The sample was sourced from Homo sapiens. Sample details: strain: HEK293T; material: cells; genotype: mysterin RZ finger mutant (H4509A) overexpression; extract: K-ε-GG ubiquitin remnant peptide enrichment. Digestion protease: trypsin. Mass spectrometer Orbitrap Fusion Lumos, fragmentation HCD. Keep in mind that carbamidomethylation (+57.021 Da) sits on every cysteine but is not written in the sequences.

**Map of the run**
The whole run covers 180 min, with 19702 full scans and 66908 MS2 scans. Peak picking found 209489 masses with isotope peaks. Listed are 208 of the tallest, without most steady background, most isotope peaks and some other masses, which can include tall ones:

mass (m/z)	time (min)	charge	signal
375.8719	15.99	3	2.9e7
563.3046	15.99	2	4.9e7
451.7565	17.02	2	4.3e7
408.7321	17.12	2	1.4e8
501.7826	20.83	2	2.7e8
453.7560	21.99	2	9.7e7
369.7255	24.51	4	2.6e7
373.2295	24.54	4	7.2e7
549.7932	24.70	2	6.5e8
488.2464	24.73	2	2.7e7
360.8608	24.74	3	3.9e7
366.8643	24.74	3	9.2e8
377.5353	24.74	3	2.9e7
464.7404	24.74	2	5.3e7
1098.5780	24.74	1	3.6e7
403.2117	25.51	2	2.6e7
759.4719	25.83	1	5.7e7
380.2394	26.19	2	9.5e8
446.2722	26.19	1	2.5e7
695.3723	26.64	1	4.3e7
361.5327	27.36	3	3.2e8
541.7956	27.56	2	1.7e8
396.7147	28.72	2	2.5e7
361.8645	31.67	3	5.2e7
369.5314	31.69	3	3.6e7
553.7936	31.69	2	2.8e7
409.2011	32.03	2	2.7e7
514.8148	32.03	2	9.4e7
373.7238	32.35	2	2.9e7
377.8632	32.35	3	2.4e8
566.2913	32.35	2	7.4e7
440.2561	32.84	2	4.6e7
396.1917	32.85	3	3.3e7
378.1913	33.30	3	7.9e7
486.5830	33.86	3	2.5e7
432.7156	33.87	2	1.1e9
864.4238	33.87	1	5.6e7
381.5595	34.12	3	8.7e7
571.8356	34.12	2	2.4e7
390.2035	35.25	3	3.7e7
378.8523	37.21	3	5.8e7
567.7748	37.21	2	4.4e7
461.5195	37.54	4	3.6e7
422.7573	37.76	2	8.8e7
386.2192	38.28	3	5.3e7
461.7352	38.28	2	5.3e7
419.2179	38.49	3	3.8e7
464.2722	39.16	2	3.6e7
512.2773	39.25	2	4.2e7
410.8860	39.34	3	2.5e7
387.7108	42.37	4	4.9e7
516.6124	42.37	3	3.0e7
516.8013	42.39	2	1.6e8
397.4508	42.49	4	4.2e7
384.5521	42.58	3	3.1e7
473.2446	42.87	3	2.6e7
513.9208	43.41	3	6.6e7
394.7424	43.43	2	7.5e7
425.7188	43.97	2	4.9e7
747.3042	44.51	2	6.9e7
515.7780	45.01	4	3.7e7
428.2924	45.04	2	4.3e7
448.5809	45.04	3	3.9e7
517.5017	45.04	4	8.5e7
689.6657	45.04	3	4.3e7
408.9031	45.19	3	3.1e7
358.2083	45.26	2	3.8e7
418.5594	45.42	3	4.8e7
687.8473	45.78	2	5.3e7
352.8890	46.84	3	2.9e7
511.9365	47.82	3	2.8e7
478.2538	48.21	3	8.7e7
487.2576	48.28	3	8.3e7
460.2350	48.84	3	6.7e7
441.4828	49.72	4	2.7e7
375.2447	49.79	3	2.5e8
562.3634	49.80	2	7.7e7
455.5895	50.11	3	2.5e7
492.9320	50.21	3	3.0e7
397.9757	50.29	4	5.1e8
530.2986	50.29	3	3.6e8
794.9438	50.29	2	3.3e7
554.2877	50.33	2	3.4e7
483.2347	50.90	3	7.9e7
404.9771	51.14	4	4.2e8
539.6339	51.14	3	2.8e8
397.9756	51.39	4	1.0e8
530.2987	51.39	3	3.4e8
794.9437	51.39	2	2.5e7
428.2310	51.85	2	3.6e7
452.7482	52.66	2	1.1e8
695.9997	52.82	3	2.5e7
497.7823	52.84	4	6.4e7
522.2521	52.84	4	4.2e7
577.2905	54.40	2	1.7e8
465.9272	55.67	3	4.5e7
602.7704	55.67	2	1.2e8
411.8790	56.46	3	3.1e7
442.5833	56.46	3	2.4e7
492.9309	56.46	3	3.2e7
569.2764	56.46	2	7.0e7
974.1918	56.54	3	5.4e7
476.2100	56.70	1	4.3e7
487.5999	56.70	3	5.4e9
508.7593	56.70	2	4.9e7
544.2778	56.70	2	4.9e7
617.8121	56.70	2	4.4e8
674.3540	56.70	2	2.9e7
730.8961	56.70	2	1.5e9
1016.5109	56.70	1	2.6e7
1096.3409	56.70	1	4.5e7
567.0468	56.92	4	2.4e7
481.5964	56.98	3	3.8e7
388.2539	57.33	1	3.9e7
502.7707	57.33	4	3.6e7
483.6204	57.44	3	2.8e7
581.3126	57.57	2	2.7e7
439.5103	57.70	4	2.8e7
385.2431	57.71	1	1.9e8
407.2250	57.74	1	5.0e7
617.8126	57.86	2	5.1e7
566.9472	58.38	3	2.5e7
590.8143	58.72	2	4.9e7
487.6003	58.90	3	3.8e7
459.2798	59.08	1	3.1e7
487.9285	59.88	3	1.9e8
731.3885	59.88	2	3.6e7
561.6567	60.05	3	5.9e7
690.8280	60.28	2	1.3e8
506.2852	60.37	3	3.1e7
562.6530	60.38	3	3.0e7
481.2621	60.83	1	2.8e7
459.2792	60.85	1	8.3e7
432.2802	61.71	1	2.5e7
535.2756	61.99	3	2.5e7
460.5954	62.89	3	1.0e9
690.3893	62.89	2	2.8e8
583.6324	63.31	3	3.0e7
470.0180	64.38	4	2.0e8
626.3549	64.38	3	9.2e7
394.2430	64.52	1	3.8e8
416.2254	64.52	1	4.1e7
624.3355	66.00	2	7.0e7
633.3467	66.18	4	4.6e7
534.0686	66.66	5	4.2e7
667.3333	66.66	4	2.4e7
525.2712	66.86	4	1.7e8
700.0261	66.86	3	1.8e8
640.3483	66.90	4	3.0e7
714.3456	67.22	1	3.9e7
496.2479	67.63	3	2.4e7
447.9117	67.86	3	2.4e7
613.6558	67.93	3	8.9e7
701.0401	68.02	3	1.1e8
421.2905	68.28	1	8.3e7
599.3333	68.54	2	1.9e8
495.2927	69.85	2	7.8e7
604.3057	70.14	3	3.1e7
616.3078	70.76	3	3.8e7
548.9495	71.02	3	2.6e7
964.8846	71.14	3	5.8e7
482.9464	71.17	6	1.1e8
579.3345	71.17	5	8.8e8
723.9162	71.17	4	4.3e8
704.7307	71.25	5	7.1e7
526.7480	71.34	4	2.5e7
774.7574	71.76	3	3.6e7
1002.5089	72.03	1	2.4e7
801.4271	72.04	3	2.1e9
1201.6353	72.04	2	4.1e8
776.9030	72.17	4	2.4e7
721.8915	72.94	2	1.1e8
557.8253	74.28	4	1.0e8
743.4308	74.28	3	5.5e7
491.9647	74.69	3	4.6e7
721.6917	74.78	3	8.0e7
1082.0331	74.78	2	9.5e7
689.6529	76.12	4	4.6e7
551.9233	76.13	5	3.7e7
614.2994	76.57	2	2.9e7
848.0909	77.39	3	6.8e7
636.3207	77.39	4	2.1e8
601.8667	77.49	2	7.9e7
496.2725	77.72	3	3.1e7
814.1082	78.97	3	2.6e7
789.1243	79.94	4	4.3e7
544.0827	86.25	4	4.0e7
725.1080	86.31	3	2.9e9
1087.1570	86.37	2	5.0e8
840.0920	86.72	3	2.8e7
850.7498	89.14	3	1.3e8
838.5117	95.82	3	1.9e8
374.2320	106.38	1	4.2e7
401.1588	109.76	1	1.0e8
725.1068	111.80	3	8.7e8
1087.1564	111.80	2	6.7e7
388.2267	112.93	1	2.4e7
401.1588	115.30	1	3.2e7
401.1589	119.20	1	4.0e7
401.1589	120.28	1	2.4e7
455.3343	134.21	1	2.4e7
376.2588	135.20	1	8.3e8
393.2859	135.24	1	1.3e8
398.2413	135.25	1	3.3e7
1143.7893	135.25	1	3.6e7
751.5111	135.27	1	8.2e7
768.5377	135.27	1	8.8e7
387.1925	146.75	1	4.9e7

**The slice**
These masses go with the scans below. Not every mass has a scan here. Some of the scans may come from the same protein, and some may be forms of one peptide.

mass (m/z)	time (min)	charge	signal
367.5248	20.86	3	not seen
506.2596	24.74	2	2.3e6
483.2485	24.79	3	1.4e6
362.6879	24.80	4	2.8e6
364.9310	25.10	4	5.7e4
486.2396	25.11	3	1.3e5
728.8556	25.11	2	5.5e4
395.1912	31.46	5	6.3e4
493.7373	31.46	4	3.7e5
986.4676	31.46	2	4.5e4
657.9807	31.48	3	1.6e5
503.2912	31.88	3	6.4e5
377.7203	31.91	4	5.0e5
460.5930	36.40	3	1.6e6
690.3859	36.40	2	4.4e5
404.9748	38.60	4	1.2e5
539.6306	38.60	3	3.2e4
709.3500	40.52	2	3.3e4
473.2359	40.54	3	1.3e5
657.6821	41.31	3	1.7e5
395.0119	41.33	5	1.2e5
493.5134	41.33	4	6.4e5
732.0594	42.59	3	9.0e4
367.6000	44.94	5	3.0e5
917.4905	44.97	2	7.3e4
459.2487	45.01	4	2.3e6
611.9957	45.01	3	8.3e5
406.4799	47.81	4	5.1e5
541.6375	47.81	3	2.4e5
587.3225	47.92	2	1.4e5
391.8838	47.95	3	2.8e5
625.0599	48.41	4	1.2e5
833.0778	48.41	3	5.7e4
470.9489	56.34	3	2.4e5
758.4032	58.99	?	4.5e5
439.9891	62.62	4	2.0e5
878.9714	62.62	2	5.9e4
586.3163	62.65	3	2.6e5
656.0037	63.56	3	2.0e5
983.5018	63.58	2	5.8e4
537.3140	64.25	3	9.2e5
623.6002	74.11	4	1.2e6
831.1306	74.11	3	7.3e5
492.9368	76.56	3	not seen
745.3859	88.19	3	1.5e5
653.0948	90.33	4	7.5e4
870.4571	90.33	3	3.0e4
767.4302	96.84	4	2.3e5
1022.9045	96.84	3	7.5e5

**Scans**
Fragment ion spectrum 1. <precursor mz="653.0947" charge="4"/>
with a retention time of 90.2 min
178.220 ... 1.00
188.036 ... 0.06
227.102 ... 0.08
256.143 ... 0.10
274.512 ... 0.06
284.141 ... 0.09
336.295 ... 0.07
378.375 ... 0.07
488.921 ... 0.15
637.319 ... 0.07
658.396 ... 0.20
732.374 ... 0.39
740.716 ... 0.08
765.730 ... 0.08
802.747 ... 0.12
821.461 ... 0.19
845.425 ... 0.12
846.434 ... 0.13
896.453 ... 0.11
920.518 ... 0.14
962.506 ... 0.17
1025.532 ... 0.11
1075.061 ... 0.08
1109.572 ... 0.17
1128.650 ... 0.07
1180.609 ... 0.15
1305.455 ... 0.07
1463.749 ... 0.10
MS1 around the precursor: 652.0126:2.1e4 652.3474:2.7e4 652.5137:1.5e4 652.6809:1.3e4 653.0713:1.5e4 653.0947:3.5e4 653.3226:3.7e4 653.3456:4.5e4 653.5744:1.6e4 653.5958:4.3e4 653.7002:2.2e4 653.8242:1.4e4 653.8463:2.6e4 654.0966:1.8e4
Plausible peptides:
- KYPGVIYVPEPWAFYTLHVSSR	fairly high
Source protein: Ceroid-lipofuscinosis neuronal protein 6 (CLN6, Q9NWW5)
Assigned peaks: [(732.374, "y12^2"), (658.396, "b6"), (821.461, "b7"), (962.506, "y8"), (1109.572, "y9"), (1180.609, "y10"), (920.518, "b8"), (845.425, "y14^2"), (1463.749, "y12")]

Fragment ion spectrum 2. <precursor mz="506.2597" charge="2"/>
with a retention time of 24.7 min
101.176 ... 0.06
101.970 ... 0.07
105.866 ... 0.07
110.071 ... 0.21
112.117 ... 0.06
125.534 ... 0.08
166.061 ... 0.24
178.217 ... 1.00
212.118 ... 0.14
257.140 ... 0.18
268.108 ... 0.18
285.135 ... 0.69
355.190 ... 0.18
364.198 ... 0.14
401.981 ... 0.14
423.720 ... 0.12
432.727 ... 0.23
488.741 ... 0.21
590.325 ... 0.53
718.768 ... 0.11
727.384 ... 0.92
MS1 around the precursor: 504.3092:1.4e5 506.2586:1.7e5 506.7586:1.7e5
Plausible peptides:
- FHHTIGGSR	fairly high
Source protein: Large ribosomal subunit protein eL15 (RPL15, P61313)
Assigned peaks: [(727.384, "y7"), (285.135, "b2"), (590.325, "y6"), (432.727, "y8^2"), (110.071, "immonium H"), (257.140, "a2"), (355.190, "y7-H2O^2"), (364.198, "y7^2"), (423.720, "y8-H2O^2")]

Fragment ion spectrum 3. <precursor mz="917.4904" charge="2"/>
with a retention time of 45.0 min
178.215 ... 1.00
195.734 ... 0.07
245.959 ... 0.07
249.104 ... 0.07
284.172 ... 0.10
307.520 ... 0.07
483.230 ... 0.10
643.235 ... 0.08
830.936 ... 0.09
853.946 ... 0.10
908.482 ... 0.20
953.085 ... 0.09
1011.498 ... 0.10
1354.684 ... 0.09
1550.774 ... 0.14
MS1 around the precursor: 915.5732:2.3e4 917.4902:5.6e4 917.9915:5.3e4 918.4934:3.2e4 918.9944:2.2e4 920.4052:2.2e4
Plausible peptides:
- RNPDTQWITK[+114.0429]PVHK	fairly high
Source protein: Large ribosomal subunit protein eL15 (RPL15, P61313)
Assigned peaks: [(908.482, "p-H2O^2"), (1011.498, "b8"), (284.172, "y2"), (483.230, "b4"), (830.936, "y13-NH3^2"), (1354.684, "b10")]

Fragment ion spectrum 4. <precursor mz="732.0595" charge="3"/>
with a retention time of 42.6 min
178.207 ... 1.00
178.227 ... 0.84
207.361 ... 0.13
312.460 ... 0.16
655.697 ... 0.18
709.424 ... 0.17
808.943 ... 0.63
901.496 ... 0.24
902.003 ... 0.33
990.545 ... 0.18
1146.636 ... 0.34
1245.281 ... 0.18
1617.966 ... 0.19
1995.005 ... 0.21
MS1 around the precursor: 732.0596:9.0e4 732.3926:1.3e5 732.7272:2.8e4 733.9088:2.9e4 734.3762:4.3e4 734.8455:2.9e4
Plausible peptides:
- GATYGKPVHHGVNQLK[+114.0429]FAR	low
Source protein: Large ribosomal subunit protein eL15 (RPL15, P61313), if the peptide is right
Assigned peaks: [(808.943, "y13^2"), (1146.636, "y9"), (902.003, "y15^2+i"), (901.496, "y15^2"), (990.545, "y7")]

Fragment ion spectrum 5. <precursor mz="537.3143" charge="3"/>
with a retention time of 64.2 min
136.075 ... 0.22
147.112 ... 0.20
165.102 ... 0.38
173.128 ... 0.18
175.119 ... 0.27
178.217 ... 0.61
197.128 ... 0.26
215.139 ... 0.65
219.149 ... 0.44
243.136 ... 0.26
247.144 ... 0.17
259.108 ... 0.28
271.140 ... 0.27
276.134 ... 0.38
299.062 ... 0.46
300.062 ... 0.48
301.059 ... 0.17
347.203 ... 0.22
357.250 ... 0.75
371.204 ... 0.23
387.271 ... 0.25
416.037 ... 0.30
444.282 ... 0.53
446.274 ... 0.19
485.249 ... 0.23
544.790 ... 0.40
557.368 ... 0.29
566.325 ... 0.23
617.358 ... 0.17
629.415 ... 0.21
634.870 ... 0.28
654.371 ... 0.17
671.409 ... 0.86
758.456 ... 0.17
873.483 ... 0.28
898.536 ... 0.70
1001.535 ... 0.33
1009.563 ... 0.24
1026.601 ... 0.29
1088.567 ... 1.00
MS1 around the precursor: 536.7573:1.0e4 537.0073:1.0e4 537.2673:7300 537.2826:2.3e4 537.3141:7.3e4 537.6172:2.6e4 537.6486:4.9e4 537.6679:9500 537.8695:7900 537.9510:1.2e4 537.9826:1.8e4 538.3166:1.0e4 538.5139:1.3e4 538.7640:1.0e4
Plausible peptides:
- ELVK[+114.0429]QGGLNLSPLK	high
Source protein: Protein CMSS1 (CMSS1, Q9BQ75)
Assigned peaks: [(671.409, "y6"), (357.250, "y3"), (898.536, "y9"), (215.139, "a2"), (444.282, "y4"), (1026.601, "y10"), (557.368, "y5"), (634.870, "y11^2"), (243.136, "b2"), (1009.563, "y10-NH3"), (485.249, "int K[+114.0429]QGG"), (566.325, "b4-H2O"), (147.112, "y1")]

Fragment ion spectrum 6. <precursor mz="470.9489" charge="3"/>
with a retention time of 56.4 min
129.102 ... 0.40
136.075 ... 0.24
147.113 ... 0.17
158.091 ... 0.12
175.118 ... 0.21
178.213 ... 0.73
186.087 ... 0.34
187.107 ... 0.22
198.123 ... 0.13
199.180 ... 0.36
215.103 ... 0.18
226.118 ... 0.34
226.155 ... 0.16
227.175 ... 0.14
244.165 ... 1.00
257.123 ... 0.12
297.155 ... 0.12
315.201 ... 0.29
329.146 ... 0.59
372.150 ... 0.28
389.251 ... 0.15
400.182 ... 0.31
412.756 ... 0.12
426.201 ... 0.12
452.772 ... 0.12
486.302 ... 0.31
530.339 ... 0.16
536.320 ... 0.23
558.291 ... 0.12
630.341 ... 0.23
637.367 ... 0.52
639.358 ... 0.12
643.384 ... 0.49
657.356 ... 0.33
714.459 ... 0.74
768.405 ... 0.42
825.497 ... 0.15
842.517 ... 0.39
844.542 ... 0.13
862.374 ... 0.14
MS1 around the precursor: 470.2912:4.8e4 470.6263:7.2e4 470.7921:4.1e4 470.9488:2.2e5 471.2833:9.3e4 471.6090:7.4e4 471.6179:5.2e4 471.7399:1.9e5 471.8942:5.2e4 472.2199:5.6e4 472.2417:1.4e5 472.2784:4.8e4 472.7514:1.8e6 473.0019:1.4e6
Plausible peptides: none found

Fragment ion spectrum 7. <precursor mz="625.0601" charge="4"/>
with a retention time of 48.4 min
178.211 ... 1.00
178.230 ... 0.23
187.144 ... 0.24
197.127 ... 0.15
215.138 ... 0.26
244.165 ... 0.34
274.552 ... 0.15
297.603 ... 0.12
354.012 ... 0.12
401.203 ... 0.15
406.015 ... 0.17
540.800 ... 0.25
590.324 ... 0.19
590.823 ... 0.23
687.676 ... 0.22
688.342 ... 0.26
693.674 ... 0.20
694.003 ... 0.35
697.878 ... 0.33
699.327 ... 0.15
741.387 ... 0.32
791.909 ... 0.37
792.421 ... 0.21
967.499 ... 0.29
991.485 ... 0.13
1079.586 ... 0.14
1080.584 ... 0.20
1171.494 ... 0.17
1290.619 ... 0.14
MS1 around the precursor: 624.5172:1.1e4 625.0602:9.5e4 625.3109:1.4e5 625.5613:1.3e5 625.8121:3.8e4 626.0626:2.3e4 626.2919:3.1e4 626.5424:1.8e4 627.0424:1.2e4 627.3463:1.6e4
Plausible peptides:
- LTADPGGSSETSSQVLENHTK[+114.0429]PK	fairly high
Source protein: DNA repair protein complementing XP-C cells (XPC, Q01831)
Assigned peaks: [(791.909, "y13^2"), (244.165, "y2"), (697.878, "y11^2"), (741.387, "y12^2"), (967.499, "y7"), (215.138, "b2"), (540.800, "y8^2"), (187.144, "a2"), (590.823, "y9^2+i"), (1080.584, "y8"), (590.324, "y9^2"), (401.203, "b4"), (699.327, "b8"), (197.127, "b2-H2O"), (991.485, "y18-H2O^2")]

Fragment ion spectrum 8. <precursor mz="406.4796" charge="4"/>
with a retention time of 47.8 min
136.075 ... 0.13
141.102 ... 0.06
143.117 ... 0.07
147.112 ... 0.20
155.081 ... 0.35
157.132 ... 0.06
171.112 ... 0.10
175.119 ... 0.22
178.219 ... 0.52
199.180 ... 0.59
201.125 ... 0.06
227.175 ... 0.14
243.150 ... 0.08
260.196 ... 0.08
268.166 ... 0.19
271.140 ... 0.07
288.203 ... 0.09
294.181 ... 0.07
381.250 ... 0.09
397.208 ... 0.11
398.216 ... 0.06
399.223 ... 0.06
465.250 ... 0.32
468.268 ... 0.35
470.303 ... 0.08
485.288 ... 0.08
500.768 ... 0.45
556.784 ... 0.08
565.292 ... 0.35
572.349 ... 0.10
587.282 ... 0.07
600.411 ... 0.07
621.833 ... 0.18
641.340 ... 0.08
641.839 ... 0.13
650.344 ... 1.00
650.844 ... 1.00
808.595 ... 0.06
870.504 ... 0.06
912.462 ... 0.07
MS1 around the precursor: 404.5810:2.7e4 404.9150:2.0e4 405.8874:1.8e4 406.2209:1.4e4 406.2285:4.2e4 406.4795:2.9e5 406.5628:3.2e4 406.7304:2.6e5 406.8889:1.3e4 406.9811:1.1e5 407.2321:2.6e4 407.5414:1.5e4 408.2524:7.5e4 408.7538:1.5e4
Plausible peptides:
- LLPGLEADSK[+114.0429]PGRR	high
Source protein: Dynein axonemal assembly factor 5 (DNAAF5, Q86Y56)
Assigned peaks: [(650.844, "y11^2+i"), (650.344, "y11^2"), (199.180, "a2"), (500.768, "y8^2"), (155.081, "int PG"), (565.292, "y9^2"), (468.268, "y4-NH3"), (465.250, "y7^2"), (175.119, "y1"), (268.166, "int LPG"), (621.833, "y10^2"), (227.175, "b2"), (397.208, "int PGLE"), (171.112, "int GL"), (381.250, "b4"), (485.288, "y4"), (641.340, "y11-H2O^2"), (556.784, "y9-NH3^2"), (243.150, "y4^2"), (912.462, "y7-NH3"), (143.117, "int GL-CO"), (399.223, "y6-NH3^2")]

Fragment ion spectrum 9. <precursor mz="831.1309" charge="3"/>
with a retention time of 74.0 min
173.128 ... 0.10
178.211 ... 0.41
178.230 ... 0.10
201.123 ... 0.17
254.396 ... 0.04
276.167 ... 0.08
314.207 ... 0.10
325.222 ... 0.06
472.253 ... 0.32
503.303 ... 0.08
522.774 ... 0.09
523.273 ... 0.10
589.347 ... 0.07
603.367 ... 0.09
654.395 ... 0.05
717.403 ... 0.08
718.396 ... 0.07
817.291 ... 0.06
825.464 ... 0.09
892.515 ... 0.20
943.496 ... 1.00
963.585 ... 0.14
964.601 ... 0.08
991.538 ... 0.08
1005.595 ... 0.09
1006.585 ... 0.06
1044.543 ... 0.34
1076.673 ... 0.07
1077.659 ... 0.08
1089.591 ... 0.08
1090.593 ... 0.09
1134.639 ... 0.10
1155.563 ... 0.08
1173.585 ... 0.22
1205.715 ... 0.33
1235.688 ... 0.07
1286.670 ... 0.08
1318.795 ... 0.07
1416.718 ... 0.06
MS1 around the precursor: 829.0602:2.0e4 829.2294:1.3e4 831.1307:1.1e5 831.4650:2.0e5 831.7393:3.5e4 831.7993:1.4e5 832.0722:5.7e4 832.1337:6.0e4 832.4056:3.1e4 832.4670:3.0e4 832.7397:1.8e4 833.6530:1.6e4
Plausible peptides:
- SLLPVKPVEIEIETPEQAK[+114.0429]TR	high
Source protein: DNA repair protein complementing XP-C cells (XPC, Q01831)
Assigned peaks: [(943.496, "y7"), (1044.543, "y8"), (1205.715, "b11"), (472.253, "y7^2"), (1173.585, "y9"), (201.123, "b2"), (963.585, "b9"), (173.128, "a2"), (523.273, "y8^2+i"), (314.207, "b3"), (825.464, "p-NH3^3"), (522.774, "y8^2"), (603.367, "b11^2"), (1089.591, "y18^2"), (1286.670, "y10"), (276.167, "y2"), (991.538, "y16^2"), (717.403, "y5"), (1155.563, "y9-H2O"), (1318.795, "b12"), (1076.673, "b10"), (589.347, "y4"), (325.222, "int PVK")]

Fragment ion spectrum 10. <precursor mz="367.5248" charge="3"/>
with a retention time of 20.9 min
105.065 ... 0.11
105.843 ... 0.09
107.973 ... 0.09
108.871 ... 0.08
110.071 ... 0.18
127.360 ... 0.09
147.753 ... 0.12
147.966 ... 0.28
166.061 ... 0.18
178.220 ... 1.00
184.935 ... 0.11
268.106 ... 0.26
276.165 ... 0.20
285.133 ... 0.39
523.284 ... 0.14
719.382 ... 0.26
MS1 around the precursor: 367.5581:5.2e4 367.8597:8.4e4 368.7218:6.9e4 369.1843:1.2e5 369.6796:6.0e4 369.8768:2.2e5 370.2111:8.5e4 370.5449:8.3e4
Plausible peptides:
- FHPSGGK[+114.0429]TR	fairly high
Source protein: Transmembrane protein 187 (TMEM187, Q14656)
Assigned peaks: [(285.133, "b2"), (719.382, "y6"), (276.165, "y2"), (110.071, "immonium H")]

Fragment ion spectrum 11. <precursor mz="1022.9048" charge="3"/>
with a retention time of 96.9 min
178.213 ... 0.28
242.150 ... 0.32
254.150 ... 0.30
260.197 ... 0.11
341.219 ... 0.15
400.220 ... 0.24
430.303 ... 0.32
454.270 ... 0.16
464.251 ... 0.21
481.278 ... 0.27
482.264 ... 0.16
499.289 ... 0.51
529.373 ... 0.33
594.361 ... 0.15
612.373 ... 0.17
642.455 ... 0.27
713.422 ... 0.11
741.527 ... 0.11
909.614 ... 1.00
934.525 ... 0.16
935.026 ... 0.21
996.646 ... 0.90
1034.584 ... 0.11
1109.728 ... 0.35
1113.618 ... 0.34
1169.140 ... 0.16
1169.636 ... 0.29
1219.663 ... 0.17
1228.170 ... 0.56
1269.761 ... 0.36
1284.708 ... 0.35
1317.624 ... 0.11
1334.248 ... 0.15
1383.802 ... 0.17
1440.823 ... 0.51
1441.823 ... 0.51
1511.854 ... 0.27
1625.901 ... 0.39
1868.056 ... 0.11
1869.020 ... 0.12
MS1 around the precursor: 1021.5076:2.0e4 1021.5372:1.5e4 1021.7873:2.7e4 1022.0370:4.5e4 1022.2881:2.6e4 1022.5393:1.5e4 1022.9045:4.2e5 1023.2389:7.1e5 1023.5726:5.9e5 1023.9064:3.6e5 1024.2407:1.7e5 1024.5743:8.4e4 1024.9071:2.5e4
Plausible peptides:
- GTIQVITQGTSLK[+114.0429]NAGNCLSPAVIVGLLK	high
Source protein: D-3-phosphoglycerate dehydrogenase (PHGDH, O43175)
Assigned peaks: [(909.614, "y9"), (996.646, "y10"), (1228.170, "y23^2"), (1441.823, "y14+i"), (499.289, "b5"), (1440.823, "y14"), (1625.901, "y16"), (1269.761, "y12"), (1109.728, "y11"), (1284.708, "y24^2"), (1113.618, "y21^2"), (529.373, "y5"), (430.303, "y4"), (242.150, "int IQ"), (254.150, "b3-H2O"), (1169.636, "y22-NH3^2+i"), (642.455, "y6"), (1511.854, "y15"), (481.278, "b5-H2O"), (400.220, "b4"), (935.026, "y17^2+i"), (1219.663, "y23-NH3^2"), (612.373, "b6"), (1383.802, "y13"), (934.525, "y17^2"), (482.264, "b5-NH3"), (1169.140, "y22-NH3^2"), (594.361, "b6-H2O"), (1334.248, "y25^2"), (341.219, "int IQV"), (741.527, "y7"), (1868.056, "y17"), (713.422, "b7"), (260.197, "y2"), (1034.584, "y19^2")]

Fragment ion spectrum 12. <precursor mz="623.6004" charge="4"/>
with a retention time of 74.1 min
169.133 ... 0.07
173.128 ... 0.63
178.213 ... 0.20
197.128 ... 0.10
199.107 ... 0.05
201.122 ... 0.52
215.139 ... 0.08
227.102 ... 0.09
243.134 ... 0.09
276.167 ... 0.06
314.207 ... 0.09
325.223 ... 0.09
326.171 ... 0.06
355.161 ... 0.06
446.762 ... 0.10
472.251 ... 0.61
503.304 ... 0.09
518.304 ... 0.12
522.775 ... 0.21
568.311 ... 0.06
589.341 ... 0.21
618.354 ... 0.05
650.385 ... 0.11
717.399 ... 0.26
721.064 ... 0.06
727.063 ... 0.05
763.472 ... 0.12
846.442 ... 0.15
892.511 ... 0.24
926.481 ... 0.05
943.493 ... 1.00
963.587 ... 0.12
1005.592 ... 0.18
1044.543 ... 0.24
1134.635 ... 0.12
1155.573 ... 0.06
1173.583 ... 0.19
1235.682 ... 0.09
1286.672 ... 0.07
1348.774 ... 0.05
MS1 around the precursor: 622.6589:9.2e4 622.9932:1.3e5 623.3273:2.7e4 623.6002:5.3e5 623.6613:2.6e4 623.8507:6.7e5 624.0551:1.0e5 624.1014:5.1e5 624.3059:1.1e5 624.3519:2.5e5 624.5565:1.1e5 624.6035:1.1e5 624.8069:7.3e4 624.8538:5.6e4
The same neutral mass as scan 9, in a different charge state and at about the same time. Recurring here: scan 9's y4, y5, y7, y7^2, y8, y8^2, y9 and y10.
Plausible peptides:
- SLLPVKPVEIEIETPEQAK[+114.0429]TR	high
Source protein: DNA repair protein complementing XP-C cells (XPC, Q01831)
Assigned peaks: [(943.493, "y7"), (173.128, "a2"), (472.251, "y7^2"), (201.122, "b2"), (717.399, "y5"), (1044.543, "y8"), (522.775, "y8^2"), (589.341, "y4"), (1173.583, "y9"), (846.442, "y6"), (518.304, "y3"), (963.587, "b9"), (650.385, "int PVKPVE"), (197.128, "int PV"), (325.223, "int PVK"), (314.207, "b3"), (243.134, "int EI"), (227.102, "int PE"), (215.139, "int EI-CO"), (169.133, "int PV-CO"), (1286.672, "y10"), (355.161, "int PEQ"), (326.171, "int PVE"), (276.167, "y2"), (1155.573, "y9-H2O"), (199.107, "int TP")]

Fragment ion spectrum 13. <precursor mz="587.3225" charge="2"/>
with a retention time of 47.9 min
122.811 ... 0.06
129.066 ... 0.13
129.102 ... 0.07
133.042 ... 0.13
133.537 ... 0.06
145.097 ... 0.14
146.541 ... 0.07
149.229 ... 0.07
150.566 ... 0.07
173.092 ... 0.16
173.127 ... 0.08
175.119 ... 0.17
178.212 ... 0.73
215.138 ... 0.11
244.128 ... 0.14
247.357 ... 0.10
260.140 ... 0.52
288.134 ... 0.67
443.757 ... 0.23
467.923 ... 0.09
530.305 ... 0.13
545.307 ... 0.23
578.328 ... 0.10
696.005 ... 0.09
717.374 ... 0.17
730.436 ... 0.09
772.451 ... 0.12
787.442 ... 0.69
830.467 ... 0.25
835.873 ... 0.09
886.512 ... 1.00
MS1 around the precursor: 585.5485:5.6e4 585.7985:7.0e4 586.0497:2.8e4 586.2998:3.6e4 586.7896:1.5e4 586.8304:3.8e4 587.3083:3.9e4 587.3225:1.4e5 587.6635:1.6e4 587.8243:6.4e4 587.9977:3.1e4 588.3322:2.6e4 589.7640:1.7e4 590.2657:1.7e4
Plausible peptides:
- TWVK[+114.0429]ELQR	high
Source protein: Ras-related protein Rab-5B (RAB5B, P61020)
Assigned peaks: [(886.512, "y6"), (787.442, "y5"), (288.134, "b2"), (260.140, "a2"), (545.307, "y4"), (443.757, "y6^2"), (175.119, "y1")]

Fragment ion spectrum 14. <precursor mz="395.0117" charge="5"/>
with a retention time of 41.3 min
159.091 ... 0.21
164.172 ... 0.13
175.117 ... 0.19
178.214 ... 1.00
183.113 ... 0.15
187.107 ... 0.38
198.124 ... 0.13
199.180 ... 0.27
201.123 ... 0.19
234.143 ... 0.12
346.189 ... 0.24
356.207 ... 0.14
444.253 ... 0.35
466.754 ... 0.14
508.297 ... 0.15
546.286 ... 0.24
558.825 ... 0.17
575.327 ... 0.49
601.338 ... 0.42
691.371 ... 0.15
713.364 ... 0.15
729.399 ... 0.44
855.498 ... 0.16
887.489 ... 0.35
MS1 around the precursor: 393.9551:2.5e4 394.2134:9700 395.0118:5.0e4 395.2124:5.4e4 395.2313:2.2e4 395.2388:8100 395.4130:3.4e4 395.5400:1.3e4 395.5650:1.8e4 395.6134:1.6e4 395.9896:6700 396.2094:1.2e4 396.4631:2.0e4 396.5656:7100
Plausible peptides:
- NPDTQWITKPVHK[+114.0429]HR	fairly high
Source protein: Large ribosomal subunit protein eL15 (RPL15, P61313)
Assigned peaks: [(887.489, "y6"), (444.253, "y6^2"), (346.189, "y4^2"), (159.091, "immonium W"), (175.117, "y1"), (558.825, "y8^2"), (508.297, "y7^2"), (691.371, "y4")]

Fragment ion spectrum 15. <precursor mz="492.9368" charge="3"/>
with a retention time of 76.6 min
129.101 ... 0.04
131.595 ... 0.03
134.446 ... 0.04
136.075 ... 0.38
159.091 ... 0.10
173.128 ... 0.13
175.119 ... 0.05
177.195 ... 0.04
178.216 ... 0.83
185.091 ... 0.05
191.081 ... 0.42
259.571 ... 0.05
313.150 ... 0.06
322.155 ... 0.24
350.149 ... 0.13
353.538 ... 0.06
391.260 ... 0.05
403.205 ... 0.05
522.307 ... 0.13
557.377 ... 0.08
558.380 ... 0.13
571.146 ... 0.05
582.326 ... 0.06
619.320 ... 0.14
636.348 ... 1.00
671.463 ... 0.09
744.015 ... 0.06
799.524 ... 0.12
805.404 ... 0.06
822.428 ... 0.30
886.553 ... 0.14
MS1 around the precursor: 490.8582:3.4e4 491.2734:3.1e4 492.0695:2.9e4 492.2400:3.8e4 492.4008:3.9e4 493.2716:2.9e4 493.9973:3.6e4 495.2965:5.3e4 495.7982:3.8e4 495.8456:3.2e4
Plausible peptides: not identified

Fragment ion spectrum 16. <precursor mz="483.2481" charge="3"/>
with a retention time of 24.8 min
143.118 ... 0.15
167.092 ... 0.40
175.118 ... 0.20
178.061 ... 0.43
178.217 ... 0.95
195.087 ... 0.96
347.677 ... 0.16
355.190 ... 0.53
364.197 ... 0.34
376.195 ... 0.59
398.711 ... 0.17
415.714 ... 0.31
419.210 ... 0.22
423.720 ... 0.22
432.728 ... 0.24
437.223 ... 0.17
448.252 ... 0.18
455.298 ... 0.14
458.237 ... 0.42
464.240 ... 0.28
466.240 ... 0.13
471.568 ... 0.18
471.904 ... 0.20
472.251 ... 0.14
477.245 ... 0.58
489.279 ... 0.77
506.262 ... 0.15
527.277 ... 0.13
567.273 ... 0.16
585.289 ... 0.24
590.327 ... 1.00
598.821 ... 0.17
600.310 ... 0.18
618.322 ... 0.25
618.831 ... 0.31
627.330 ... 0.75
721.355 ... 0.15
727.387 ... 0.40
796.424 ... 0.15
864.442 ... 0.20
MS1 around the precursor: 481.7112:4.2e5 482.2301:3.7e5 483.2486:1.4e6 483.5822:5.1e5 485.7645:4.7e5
Relative to scan 2, this peptide measures about 436.22 Da heavier. Shared peaks include that scan's y6, y7, y7^2 and y8^2. Shifted by that mass: that scan's b2 to 721.355 (b5 here).
Plausible peptides:
- GHK[+114.0429]FHHTIGGSR	high
Source protein: Large ribosomal subunit protein eL15 (RPL15, P61313)
Assigned peaks: [(590.327, "y6"), (195.087, "b2"), (489.279, "y5"), (627.330, "y10^2"), (376.195, "y4"), (477.245, "p-H2O^3"), (355.190, "y7-H2O^2"), (167.092, "a2"), (727.387, "y7"), (364.197, "y7^2"), (464.240, "y11^3"), (618.322, "y10-H2O^2"), (585.289, "b10-NH3^2"), (432.728, "y8^2"), (423.720, "y8-H2O^2"), (864.442, "y8"), (175.118, "y1"), (437.223, "b3"), (567.273, "b4-NH3"), (506.262, "y9^2"), (721.355, "b5"), (472.251, "y5-NH3"), (527.277, "int HK[+114.0429]F")]

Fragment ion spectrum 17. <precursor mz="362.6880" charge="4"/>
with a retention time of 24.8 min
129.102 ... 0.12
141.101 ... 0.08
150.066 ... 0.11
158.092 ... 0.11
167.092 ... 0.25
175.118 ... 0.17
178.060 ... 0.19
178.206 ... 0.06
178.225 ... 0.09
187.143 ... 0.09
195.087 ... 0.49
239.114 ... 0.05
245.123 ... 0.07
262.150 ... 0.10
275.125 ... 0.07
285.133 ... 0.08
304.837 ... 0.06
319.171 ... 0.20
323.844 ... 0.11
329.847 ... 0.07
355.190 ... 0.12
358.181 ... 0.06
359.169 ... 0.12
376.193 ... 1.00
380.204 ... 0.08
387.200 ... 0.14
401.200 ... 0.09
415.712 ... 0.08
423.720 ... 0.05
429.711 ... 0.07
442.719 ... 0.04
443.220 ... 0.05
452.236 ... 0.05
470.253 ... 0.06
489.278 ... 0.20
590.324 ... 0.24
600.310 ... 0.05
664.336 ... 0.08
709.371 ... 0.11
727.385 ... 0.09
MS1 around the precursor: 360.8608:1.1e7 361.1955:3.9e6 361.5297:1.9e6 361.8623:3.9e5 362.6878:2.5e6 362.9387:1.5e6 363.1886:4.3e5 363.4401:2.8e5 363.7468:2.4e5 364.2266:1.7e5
The same neutral mass as scan 16, at another charge and at about the same time. Shared peaks include that scan's b2, y1, y4, y5, y6 and y7.
Plausible peptides:
- GHK[+114.0429]FHHTIGGSR	high
Source protein: Large ribosomal subunit protein eL15 (RPL15, P61313)
Assigned peaks: [(376.193, "y4"), (195.087, "b2"), (167.092, "a2"), (590.324, "y6"), (319.171, "y3"), (489.278, "y5"), (175.118, "y1"), (355.190, "y7-H2O^2"), (359.169, "y4-NH3"), (709.371, "y7-H2O"), (158.092, "y1-NH3"), (262.150, "y2"), (727.385, "y7"), (380.204, "int HK[+114.0429]"), (285.133, "int FH"), (275.125, "int HH"), (245.123, "y2-NH3"), (429.711, "b6^2"), (358.181, "b8^3"), (423.720, "y8-H2O^2"), (239.114, "int HT")]

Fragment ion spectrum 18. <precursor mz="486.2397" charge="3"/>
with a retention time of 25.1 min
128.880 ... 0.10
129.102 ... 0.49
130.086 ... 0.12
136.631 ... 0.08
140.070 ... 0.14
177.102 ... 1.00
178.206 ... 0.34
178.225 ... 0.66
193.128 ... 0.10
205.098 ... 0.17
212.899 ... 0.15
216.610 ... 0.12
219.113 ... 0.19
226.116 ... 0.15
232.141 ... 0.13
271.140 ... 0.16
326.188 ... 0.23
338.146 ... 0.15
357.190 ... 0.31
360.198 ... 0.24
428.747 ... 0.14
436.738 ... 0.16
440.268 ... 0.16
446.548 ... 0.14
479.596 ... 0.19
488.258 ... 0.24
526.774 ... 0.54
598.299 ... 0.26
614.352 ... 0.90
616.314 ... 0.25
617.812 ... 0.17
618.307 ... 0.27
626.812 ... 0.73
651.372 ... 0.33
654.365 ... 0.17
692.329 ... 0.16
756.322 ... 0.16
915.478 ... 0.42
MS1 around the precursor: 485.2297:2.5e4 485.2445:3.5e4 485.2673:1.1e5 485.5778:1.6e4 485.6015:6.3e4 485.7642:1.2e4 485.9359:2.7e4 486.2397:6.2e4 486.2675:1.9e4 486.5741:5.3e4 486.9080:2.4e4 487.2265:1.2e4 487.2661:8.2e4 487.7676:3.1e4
Plausible peptides:
- GFAEHGK[+114.0429]QQQGR	high
Source protein: Protein KHNYN (KHNYN, O15037)
Assigned peaks: [(177.102, "a2"), (626.812, "y10^2"), (526.774, "y8^2"), (915.478, "y7"), (618.307, "y10-NH3^2"), (616.314, "y5"), (488.258, "y4"), (360.198, "y3"), (219.113, "int FA"), (617.812, "y10-H2O^2"), (205.098, "b2"), (338.146, "int AEH"), (232.141, "y2")]

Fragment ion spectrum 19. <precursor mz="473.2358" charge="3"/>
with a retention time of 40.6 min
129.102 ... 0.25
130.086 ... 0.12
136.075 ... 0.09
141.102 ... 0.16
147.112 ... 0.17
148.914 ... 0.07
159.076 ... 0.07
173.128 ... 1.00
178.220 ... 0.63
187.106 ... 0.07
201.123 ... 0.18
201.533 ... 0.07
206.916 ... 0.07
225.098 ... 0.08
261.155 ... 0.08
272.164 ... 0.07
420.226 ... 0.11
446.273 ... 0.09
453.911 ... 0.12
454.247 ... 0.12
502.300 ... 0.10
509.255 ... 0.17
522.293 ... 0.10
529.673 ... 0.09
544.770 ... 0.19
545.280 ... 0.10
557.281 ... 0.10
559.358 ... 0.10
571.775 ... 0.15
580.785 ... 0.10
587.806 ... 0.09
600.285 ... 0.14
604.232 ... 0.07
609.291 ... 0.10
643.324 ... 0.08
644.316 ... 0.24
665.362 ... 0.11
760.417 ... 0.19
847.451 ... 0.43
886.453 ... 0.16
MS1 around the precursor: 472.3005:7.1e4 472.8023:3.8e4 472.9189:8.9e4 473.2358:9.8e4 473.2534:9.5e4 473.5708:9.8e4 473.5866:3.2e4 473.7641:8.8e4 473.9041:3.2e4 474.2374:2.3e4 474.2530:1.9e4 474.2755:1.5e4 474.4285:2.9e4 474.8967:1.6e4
Plausible peptides:
- SLEAMK[+114.0429]SHCLK	high
Source protein: ADP-ribose glycohydrolase OARD1 (OARD1, Q9Y530)
Assigned peaks: [(173.128, "a2"), (129.102, "y1-H2O"), (644.316, "y5"), (544.770, "y8^2"), (201.123, "b2"), (509.255, "y7^2"), (147.112, "y1"), (886.453, "y6"), (600.285, "y9-H2O^2"), (130.086, "y1-NH3"), (420.226, "y3"), (609.291, "y9^2"), (557.281, "y4"), (225.098, "int SH")]

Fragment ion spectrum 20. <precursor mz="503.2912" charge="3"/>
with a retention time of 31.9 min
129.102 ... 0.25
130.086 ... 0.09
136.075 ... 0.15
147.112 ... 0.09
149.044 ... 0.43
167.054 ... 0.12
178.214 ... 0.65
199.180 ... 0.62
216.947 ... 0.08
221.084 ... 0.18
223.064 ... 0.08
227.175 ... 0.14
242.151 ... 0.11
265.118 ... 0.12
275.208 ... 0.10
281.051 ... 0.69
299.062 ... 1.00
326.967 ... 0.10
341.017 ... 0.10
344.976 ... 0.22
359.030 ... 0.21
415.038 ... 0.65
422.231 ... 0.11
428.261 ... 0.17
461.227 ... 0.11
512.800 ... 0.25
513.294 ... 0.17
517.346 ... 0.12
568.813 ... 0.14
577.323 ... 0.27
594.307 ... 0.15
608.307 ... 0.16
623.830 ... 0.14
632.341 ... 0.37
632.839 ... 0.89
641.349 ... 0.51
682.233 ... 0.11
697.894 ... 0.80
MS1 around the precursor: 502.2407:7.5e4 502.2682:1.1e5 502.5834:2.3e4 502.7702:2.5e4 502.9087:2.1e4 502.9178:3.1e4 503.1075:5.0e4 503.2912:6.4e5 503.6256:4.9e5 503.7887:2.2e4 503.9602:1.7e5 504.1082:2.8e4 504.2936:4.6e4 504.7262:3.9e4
Plausible peptides:
- ILQEHEQIK[+114.0429]KK	fairly high
- ILQEHEQIKK[+114.0429]K	very low
The doubt is over which residue is modified.
Source protein: Eukaryotic translation initiation factor 3 subunit A (EIF3A, Q14152)
Assigned peaks (best match): [(632.839, "y9-NH3^2"), (697.894, "y10^2"), (199.180, "a2"), (641.349, "y9^2"), (632.341, "y9-H2O^2"), (577.323, "y8^2"), (129.102, "y1-H2O"), (512.800, "y7^2"), (227.175, "b2"), (568.813, "y8-NH3^2"), (517.346, "y3"), (242.151, "int LQ"), (275.208, "y2"), (130.086, "y1-NH3"), (147.112, "y1")]

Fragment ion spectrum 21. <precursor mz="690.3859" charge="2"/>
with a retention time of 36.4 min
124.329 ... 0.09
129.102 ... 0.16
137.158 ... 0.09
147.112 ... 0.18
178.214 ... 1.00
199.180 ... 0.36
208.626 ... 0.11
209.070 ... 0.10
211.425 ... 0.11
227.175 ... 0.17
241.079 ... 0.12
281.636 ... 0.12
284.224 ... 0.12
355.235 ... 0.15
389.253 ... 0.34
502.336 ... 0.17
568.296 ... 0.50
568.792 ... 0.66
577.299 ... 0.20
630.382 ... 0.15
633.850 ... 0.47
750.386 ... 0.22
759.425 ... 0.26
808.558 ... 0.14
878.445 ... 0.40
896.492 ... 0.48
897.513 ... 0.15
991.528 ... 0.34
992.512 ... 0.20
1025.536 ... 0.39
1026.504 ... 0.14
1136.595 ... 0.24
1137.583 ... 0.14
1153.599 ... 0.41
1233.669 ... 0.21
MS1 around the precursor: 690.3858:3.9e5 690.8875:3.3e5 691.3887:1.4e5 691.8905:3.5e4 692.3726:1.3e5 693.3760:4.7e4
Relative to scan 20, this peptide measures about 128.09 Da lighter. Recurring here: that scan's b2 and y1. Shifted by that mass, divided by the ion's charge: scan 20's y3 to 389.253 (y2 here), y9^2 to 577.299 (y8^2 here), y10^2 to 633.850 (y9^2 here).
Plausible peptides:
- ILQEHEQIK[+114.0429]K	high
Source protein: Eukaryotic translation initiation factor 3 subunit A (EIF3A, Q14152)
Assigned peaks: [(568.792, "y8-NH3^2"), (568.296, "y8-H2O^2"), (896.492, "y6"), (633.850, "y9^2"), (1153.599, "y8"), (878.445, "b7"), (1025.536, "y7"), (199.180, "a2"), (389.253, "y2"), (991.528, "b8"), (759.425, "y5"), (750.386, "b6"), (1233.669, "b9"), (577.299, "y8^2"), (147.112, "y1"), (227.175, "b2"), (502.336, "y3"), (129.102, "y1-H2O"), (630.382, "y4"), (355.235, "b3")]

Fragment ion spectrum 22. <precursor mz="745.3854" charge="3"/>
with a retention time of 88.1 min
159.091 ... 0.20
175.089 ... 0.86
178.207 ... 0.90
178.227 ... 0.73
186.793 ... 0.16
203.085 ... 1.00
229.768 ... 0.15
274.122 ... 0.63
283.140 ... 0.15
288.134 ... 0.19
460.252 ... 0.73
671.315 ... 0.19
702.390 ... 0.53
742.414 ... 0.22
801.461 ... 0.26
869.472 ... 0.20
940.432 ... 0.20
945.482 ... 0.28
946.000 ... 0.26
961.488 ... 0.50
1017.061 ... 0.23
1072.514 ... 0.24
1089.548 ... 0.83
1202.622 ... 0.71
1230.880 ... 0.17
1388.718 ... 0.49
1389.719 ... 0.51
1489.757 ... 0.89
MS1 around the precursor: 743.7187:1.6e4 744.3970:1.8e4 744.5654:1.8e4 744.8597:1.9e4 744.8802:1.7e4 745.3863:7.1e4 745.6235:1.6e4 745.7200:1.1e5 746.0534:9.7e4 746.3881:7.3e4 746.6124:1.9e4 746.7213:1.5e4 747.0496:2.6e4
Plausible peptides:
- MAAASTLVTWLQCVK[+114.0429]GANAK	high
Source protein: Dynein axonemal assembly factor 5 (DNAAF5, Q86Y56)
Assigned peaks: [(203.085, "b2"), (1489.757, "y12"), (175.089, "a2"), (1089.548, "y9"), (460.252, "y5"), (1202.622, "y10"), (274.122, "b3"), (702.390, "y6"), (1389.719, "y11+i"), (961.488, "y8"), (1388.718, "y11"), (801.461, "y7"), (1072.514, "y9-NH3"), (159.091, "immonium W"), (288.134, "int TW")]

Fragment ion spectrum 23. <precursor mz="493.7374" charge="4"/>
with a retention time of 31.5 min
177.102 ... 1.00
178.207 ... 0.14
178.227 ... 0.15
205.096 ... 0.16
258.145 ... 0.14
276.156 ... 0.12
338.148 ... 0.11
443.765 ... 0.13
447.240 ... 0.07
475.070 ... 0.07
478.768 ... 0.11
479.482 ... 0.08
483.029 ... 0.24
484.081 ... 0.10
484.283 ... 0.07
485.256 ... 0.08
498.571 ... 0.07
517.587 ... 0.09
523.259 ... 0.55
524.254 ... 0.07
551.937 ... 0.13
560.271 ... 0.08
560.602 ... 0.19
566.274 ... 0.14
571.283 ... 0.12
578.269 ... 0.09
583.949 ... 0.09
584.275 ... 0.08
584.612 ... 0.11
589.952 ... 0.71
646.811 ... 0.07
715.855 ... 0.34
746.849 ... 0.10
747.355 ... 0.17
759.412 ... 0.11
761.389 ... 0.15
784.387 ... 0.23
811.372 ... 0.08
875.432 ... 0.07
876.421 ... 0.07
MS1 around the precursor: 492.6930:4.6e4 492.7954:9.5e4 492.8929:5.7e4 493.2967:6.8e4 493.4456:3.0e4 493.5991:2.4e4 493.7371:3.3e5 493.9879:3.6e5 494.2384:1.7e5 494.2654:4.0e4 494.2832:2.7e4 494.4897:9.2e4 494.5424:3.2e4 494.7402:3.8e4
Against scan 18, this peptide measures about 515.22 Da heavier. Shared peaks include that scan's b2. Shifted by that mass: scan 18's y2 to 747.355 (y6 here), y3 to 875.432 (y7 here).
Plausible peptides:
- GFAEHGK[+114.0429]QQQGREEEK	fairly high
Source protein: Protein KHNYN (KHNYN, O15037)
Assigned peaks: [(177.102, "a2"), (589.952, "y14^3"), (523.259, "b13^3"), (715.855, "y11^2"), (784.387, "b13^2"), (747.355, "y6"), (205.096, "b2"), (258.145, "y2-H2O"), (566.274, "y9^2"), (276.156, "y2"), (338.148, "int AEH"), (479.482, "y15^4"), (875.432, "y7")]

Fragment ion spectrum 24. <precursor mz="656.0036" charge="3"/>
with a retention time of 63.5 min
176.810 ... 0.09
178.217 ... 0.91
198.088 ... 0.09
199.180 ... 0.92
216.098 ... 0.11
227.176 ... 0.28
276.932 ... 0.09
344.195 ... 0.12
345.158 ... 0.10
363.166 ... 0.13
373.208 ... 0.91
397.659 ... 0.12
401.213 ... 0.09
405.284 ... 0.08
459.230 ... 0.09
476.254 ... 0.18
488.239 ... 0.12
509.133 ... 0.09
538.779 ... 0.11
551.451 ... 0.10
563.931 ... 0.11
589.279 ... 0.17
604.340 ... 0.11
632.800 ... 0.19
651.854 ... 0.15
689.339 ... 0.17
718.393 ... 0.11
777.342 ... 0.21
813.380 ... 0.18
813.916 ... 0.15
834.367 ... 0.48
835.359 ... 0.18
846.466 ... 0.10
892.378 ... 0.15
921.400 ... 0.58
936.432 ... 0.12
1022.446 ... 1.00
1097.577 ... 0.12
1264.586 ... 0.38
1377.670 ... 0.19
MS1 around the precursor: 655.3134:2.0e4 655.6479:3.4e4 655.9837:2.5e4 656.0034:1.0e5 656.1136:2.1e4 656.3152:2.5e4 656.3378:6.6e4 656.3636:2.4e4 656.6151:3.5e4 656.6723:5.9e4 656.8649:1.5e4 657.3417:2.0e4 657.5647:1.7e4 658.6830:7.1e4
Plausible peptides:
- IINTFLK[+114.0429]TSGGMTDPEK	high
Source protein: Dynein axonemal assembly factor 5 (DNAAF5, Q86Y56)
Assigned peaks: [(1022.446, "y10"), (199.180, "a2"), (373.208, "y3"), (921.400, "y9"), (834.367, "y8"), (1264.586, "y11"), (227.176, "b2"), (777.342, "y7"), (632.800, "y11^2"), (1377.670, "y12"), (476.254, "int INTF"), (689.339, "y12^2"), (589.279, "y5"), (363.166, "int NTF"), (488.239, "y4"), (344.195, "int K[+114.0429]T"), (216.098, "int NT"), (345.158, "int NTF-H2O"), (198.088, "int NT-H2O")]

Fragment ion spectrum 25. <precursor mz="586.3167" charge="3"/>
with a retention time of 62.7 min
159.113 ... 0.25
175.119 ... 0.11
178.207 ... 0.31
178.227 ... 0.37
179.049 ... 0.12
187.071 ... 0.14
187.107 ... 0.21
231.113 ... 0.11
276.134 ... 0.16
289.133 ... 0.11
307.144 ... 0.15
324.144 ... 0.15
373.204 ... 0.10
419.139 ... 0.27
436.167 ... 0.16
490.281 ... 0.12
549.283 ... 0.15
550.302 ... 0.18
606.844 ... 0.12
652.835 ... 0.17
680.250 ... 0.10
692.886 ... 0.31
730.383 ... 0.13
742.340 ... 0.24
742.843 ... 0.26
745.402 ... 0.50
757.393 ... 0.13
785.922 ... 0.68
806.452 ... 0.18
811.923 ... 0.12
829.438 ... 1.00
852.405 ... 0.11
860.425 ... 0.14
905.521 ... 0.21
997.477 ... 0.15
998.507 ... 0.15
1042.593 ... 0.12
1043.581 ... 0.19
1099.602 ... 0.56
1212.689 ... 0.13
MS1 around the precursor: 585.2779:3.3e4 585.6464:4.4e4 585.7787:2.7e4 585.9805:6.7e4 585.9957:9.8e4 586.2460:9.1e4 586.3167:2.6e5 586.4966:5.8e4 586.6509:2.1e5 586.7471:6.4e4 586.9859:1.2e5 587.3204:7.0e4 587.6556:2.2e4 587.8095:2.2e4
Plausible peptides:
- VSGEATIGHVEK[+114.0429]FLR	high
Source protein: Polycomb group RING finger protein 6 (PCGF6, Q9BYE7)
Assigned peaks: [(829.438, "y14^2"), (785.922, "y13^2"), (1099.602, "y8"), (692.886, "y11^2"), (159.113, "a2"), (905.521, "y6"), (187.107, "b2"), (806.452, "y5"), (550.302, "y8^2"), (652.835, "b12-H2O^2"), (187.071, "int GE"), (1212.689, "y9"), (606.844, "y9^2"), (1042.593, "y7"), (852.405, "b9"), (175.119, "y1")]

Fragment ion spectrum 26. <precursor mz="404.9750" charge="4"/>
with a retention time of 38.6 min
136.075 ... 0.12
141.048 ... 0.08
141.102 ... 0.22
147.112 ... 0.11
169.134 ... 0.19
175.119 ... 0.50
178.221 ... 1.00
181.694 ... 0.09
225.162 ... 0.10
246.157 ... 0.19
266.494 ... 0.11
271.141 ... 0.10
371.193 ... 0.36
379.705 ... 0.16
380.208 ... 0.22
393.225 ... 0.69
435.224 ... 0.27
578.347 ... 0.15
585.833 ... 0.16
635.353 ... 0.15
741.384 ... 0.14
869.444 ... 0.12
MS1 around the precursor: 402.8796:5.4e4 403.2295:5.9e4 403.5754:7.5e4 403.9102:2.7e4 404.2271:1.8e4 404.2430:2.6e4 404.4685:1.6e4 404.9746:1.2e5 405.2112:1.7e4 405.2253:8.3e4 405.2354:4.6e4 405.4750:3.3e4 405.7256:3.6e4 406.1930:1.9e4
Plausible peptides:
- PVHHGVNQLK[+114.0429]FAR	high
Source protein: Large ribosomal subunit protein eL15 (RPL15, P61313)
Assigned peaks: [(393.225, "y3"), (175.119, "y1"), (371.193, "b7^2"), (435.224, "b8^2"), (246.157, "y2"), (169.134, "a2"), (635.353, "y4"), (741.384, "b7"), (869.444, "b8"), (271.141, "int GVN")]

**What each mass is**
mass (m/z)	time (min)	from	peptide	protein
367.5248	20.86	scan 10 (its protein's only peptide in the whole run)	FHPSGGK[+114.0429]TR	TMEM187 (rests on one peptide)
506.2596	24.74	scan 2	FHHTIGGSR	RPL15
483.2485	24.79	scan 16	GHK[+114.0429]FHHTIGGSR	RPL15
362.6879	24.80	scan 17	GHK[+114.0429]FHHTIGGSR	RPL15
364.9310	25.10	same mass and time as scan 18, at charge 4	GFAEHGK[+114.0429]QQQGR	KHNYN
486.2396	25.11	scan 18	GFAEHGK[+114.0429]QQQGR	KHNYN
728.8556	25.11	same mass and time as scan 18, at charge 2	GFAEHGK[+114.0429]QQQGR	KHNYN
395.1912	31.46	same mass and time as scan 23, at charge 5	GFAEHGK[+114.0429]QQQGREEEK	KHNYN
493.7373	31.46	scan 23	GFAEHGK[+114.0429]QQQGREEEK	KHNYN
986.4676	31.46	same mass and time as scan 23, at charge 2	GFAEHGK[+114.0429]QQQGREEEK	KHNYN
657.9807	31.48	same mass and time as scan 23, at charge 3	GFAEHGK[+114.0429]QQQGREEEK	KHNYN
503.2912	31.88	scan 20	ILQEHEQIK[+114.0429]KK (site uncertain)	EIF3A
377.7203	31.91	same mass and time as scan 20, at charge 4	ILQEHEQIK[+114.0429]KK (site uncertain)	EIF3A
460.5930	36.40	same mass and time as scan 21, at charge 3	ILQEHEQIK[+114.0429]K	EIF3A
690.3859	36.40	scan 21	ILQEHEQIK[+114.0429]K	EIF3A
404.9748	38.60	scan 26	PVHHGVNQLK[+114.0429]FAR	RPL15
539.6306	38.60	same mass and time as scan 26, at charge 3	PVHHGVNQLK[+114.0429]FAR	RPL15
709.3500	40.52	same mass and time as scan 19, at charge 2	SLEAMK[+114.0429]SHCLK	OARD1
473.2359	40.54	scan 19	SLEAMK[+114.0429]SHCLK	OARD1
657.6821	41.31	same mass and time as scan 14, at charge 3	NPDTQWITKPVHK[+114.0429]HR	RPL15
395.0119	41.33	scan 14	NPDTQWITKPVHK[+114.0429]HR	RPL15
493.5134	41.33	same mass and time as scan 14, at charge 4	NPDTQWITKPVHK[+114.0429]HR	RPL15
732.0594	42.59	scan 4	GATYGKPVHHGVNQLK[+114.0429]FAR (uncertain)	RPL15, if the peptide is right
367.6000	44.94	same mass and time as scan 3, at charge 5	RNPDTQWITK[+114.0429]PVHK	RPL15
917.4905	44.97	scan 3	RNPDTQWITK[+114.0429]PVHK	RPL15
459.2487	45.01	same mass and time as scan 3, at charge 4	RNPDTQWITK[+114.0429]PVHK	RPL15
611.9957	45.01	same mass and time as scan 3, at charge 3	RNPDTQWITK[+114.0429]PVHK	RPL15
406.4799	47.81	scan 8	LLPGLEADSK[+114.0429]PGRR	DNAAF5
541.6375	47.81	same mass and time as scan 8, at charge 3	LLPGLEADSK[+114.0429]PGRR	DNAAF5
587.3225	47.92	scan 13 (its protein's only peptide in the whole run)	TWVK[+114.0429]ELQR	RAB5B (rests on one peptide)
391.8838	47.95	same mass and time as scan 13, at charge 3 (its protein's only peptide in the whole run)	TWVK[+114.0429]ELQR	RAB5B (rests on one peptide)
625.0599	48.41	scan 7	LTADPGGSSETSSQVLENHTK[+114.0429]PK	XPC
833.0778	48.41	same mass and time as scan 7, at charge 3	LTADPGGSSETSSQVLENHTK[+114.0429]PK	XPC
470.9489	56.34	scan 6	unassigned	-
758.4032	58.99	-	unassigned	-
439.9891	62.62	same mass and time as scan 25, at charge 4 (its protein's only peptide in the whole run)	VSGEATIGHVEK[+114.0429]FLR	PCGF6 (rests on one peptide)
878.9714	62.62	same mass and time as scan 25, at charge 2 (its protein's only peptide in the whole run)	VSGEATIGHVEK[+114.0429]FLR	PCGF6 (rests on one peptide)
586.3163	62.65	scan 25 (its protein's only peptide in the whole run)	VSGEATIGHVEK[+114.0429]FLR	PCGF6 (rests on one peptide)
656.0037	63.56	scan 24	IINTFLK[+114.0429]TSGGMTDPEK	DNAAF5
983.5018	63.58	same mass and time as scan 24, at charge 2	IINTFLK[+114.0429]TSGGMTDPEK	DNAAF5
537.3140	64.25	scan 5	ELVK[+114.0429]QGGLNLSPLK	CMSS1
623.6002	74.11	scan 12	SLLPVKPVEIEIETPEQAK[+114.0429]TR	XPC
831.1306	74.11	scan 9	SLLPVKPVEIEIETPEQAK[+114.0429]TR	XPC
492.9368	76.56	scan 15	unassigned	-
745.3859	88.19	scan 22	MAAASTLVTWLQCVK[+114.0429]GANAK	DNAAF5
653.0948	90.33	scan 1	KYPGVIYVPEPWAFYTLHVSSR	CLN6
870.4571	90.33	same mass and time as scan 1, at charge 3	KYPGVIYVPEPWAFYTLHVSSR	CLN6
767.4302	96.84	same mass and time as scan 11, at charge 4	GTIQVITQGTSLK[+114.0429]NAGNCLSPAVIVGLLK	PHGDH
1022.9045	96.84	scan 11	GTIQVITQGTSLK[+114.0429]NAGNCLSPAVIVGLLK	PHGDH

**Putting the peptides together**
- Scans 2, 3, 14, 16, 17 and 26: 5 peptides of Large ribosomal subunit protein eL15 (RPL15, P61313). These scans cover residues 84-96, 144-159 and 177-188 of its 204 residues. Scan 4 may belong here too.
- Scans 7, 9 and 12: 2 peptides of DNA repair protein complementing XP-C cells (XPC, Q01831). These scans cover residues 156-176 and 339-361 of its 940 residues.
- Scans 8, 22 and 24: 3 peptides of Dynein axonemal assembly factor 5 (DNAAF5, Q86Y56). These scans cover residues 34-47, 724-740 and 761-780 of its 855 residues.
- Scans 18 and 23: 2 peptides of Protein KHNYN (KHNYN, O15037). These scans cover residues 609-624 of its 678 residues.
- Scans 20 and 21: 2 peptides of Eukaryotic translation initiation factor 3 subunit A (EIF3A, Q14152). These scans cover residues 624-634 of its 1382 residues.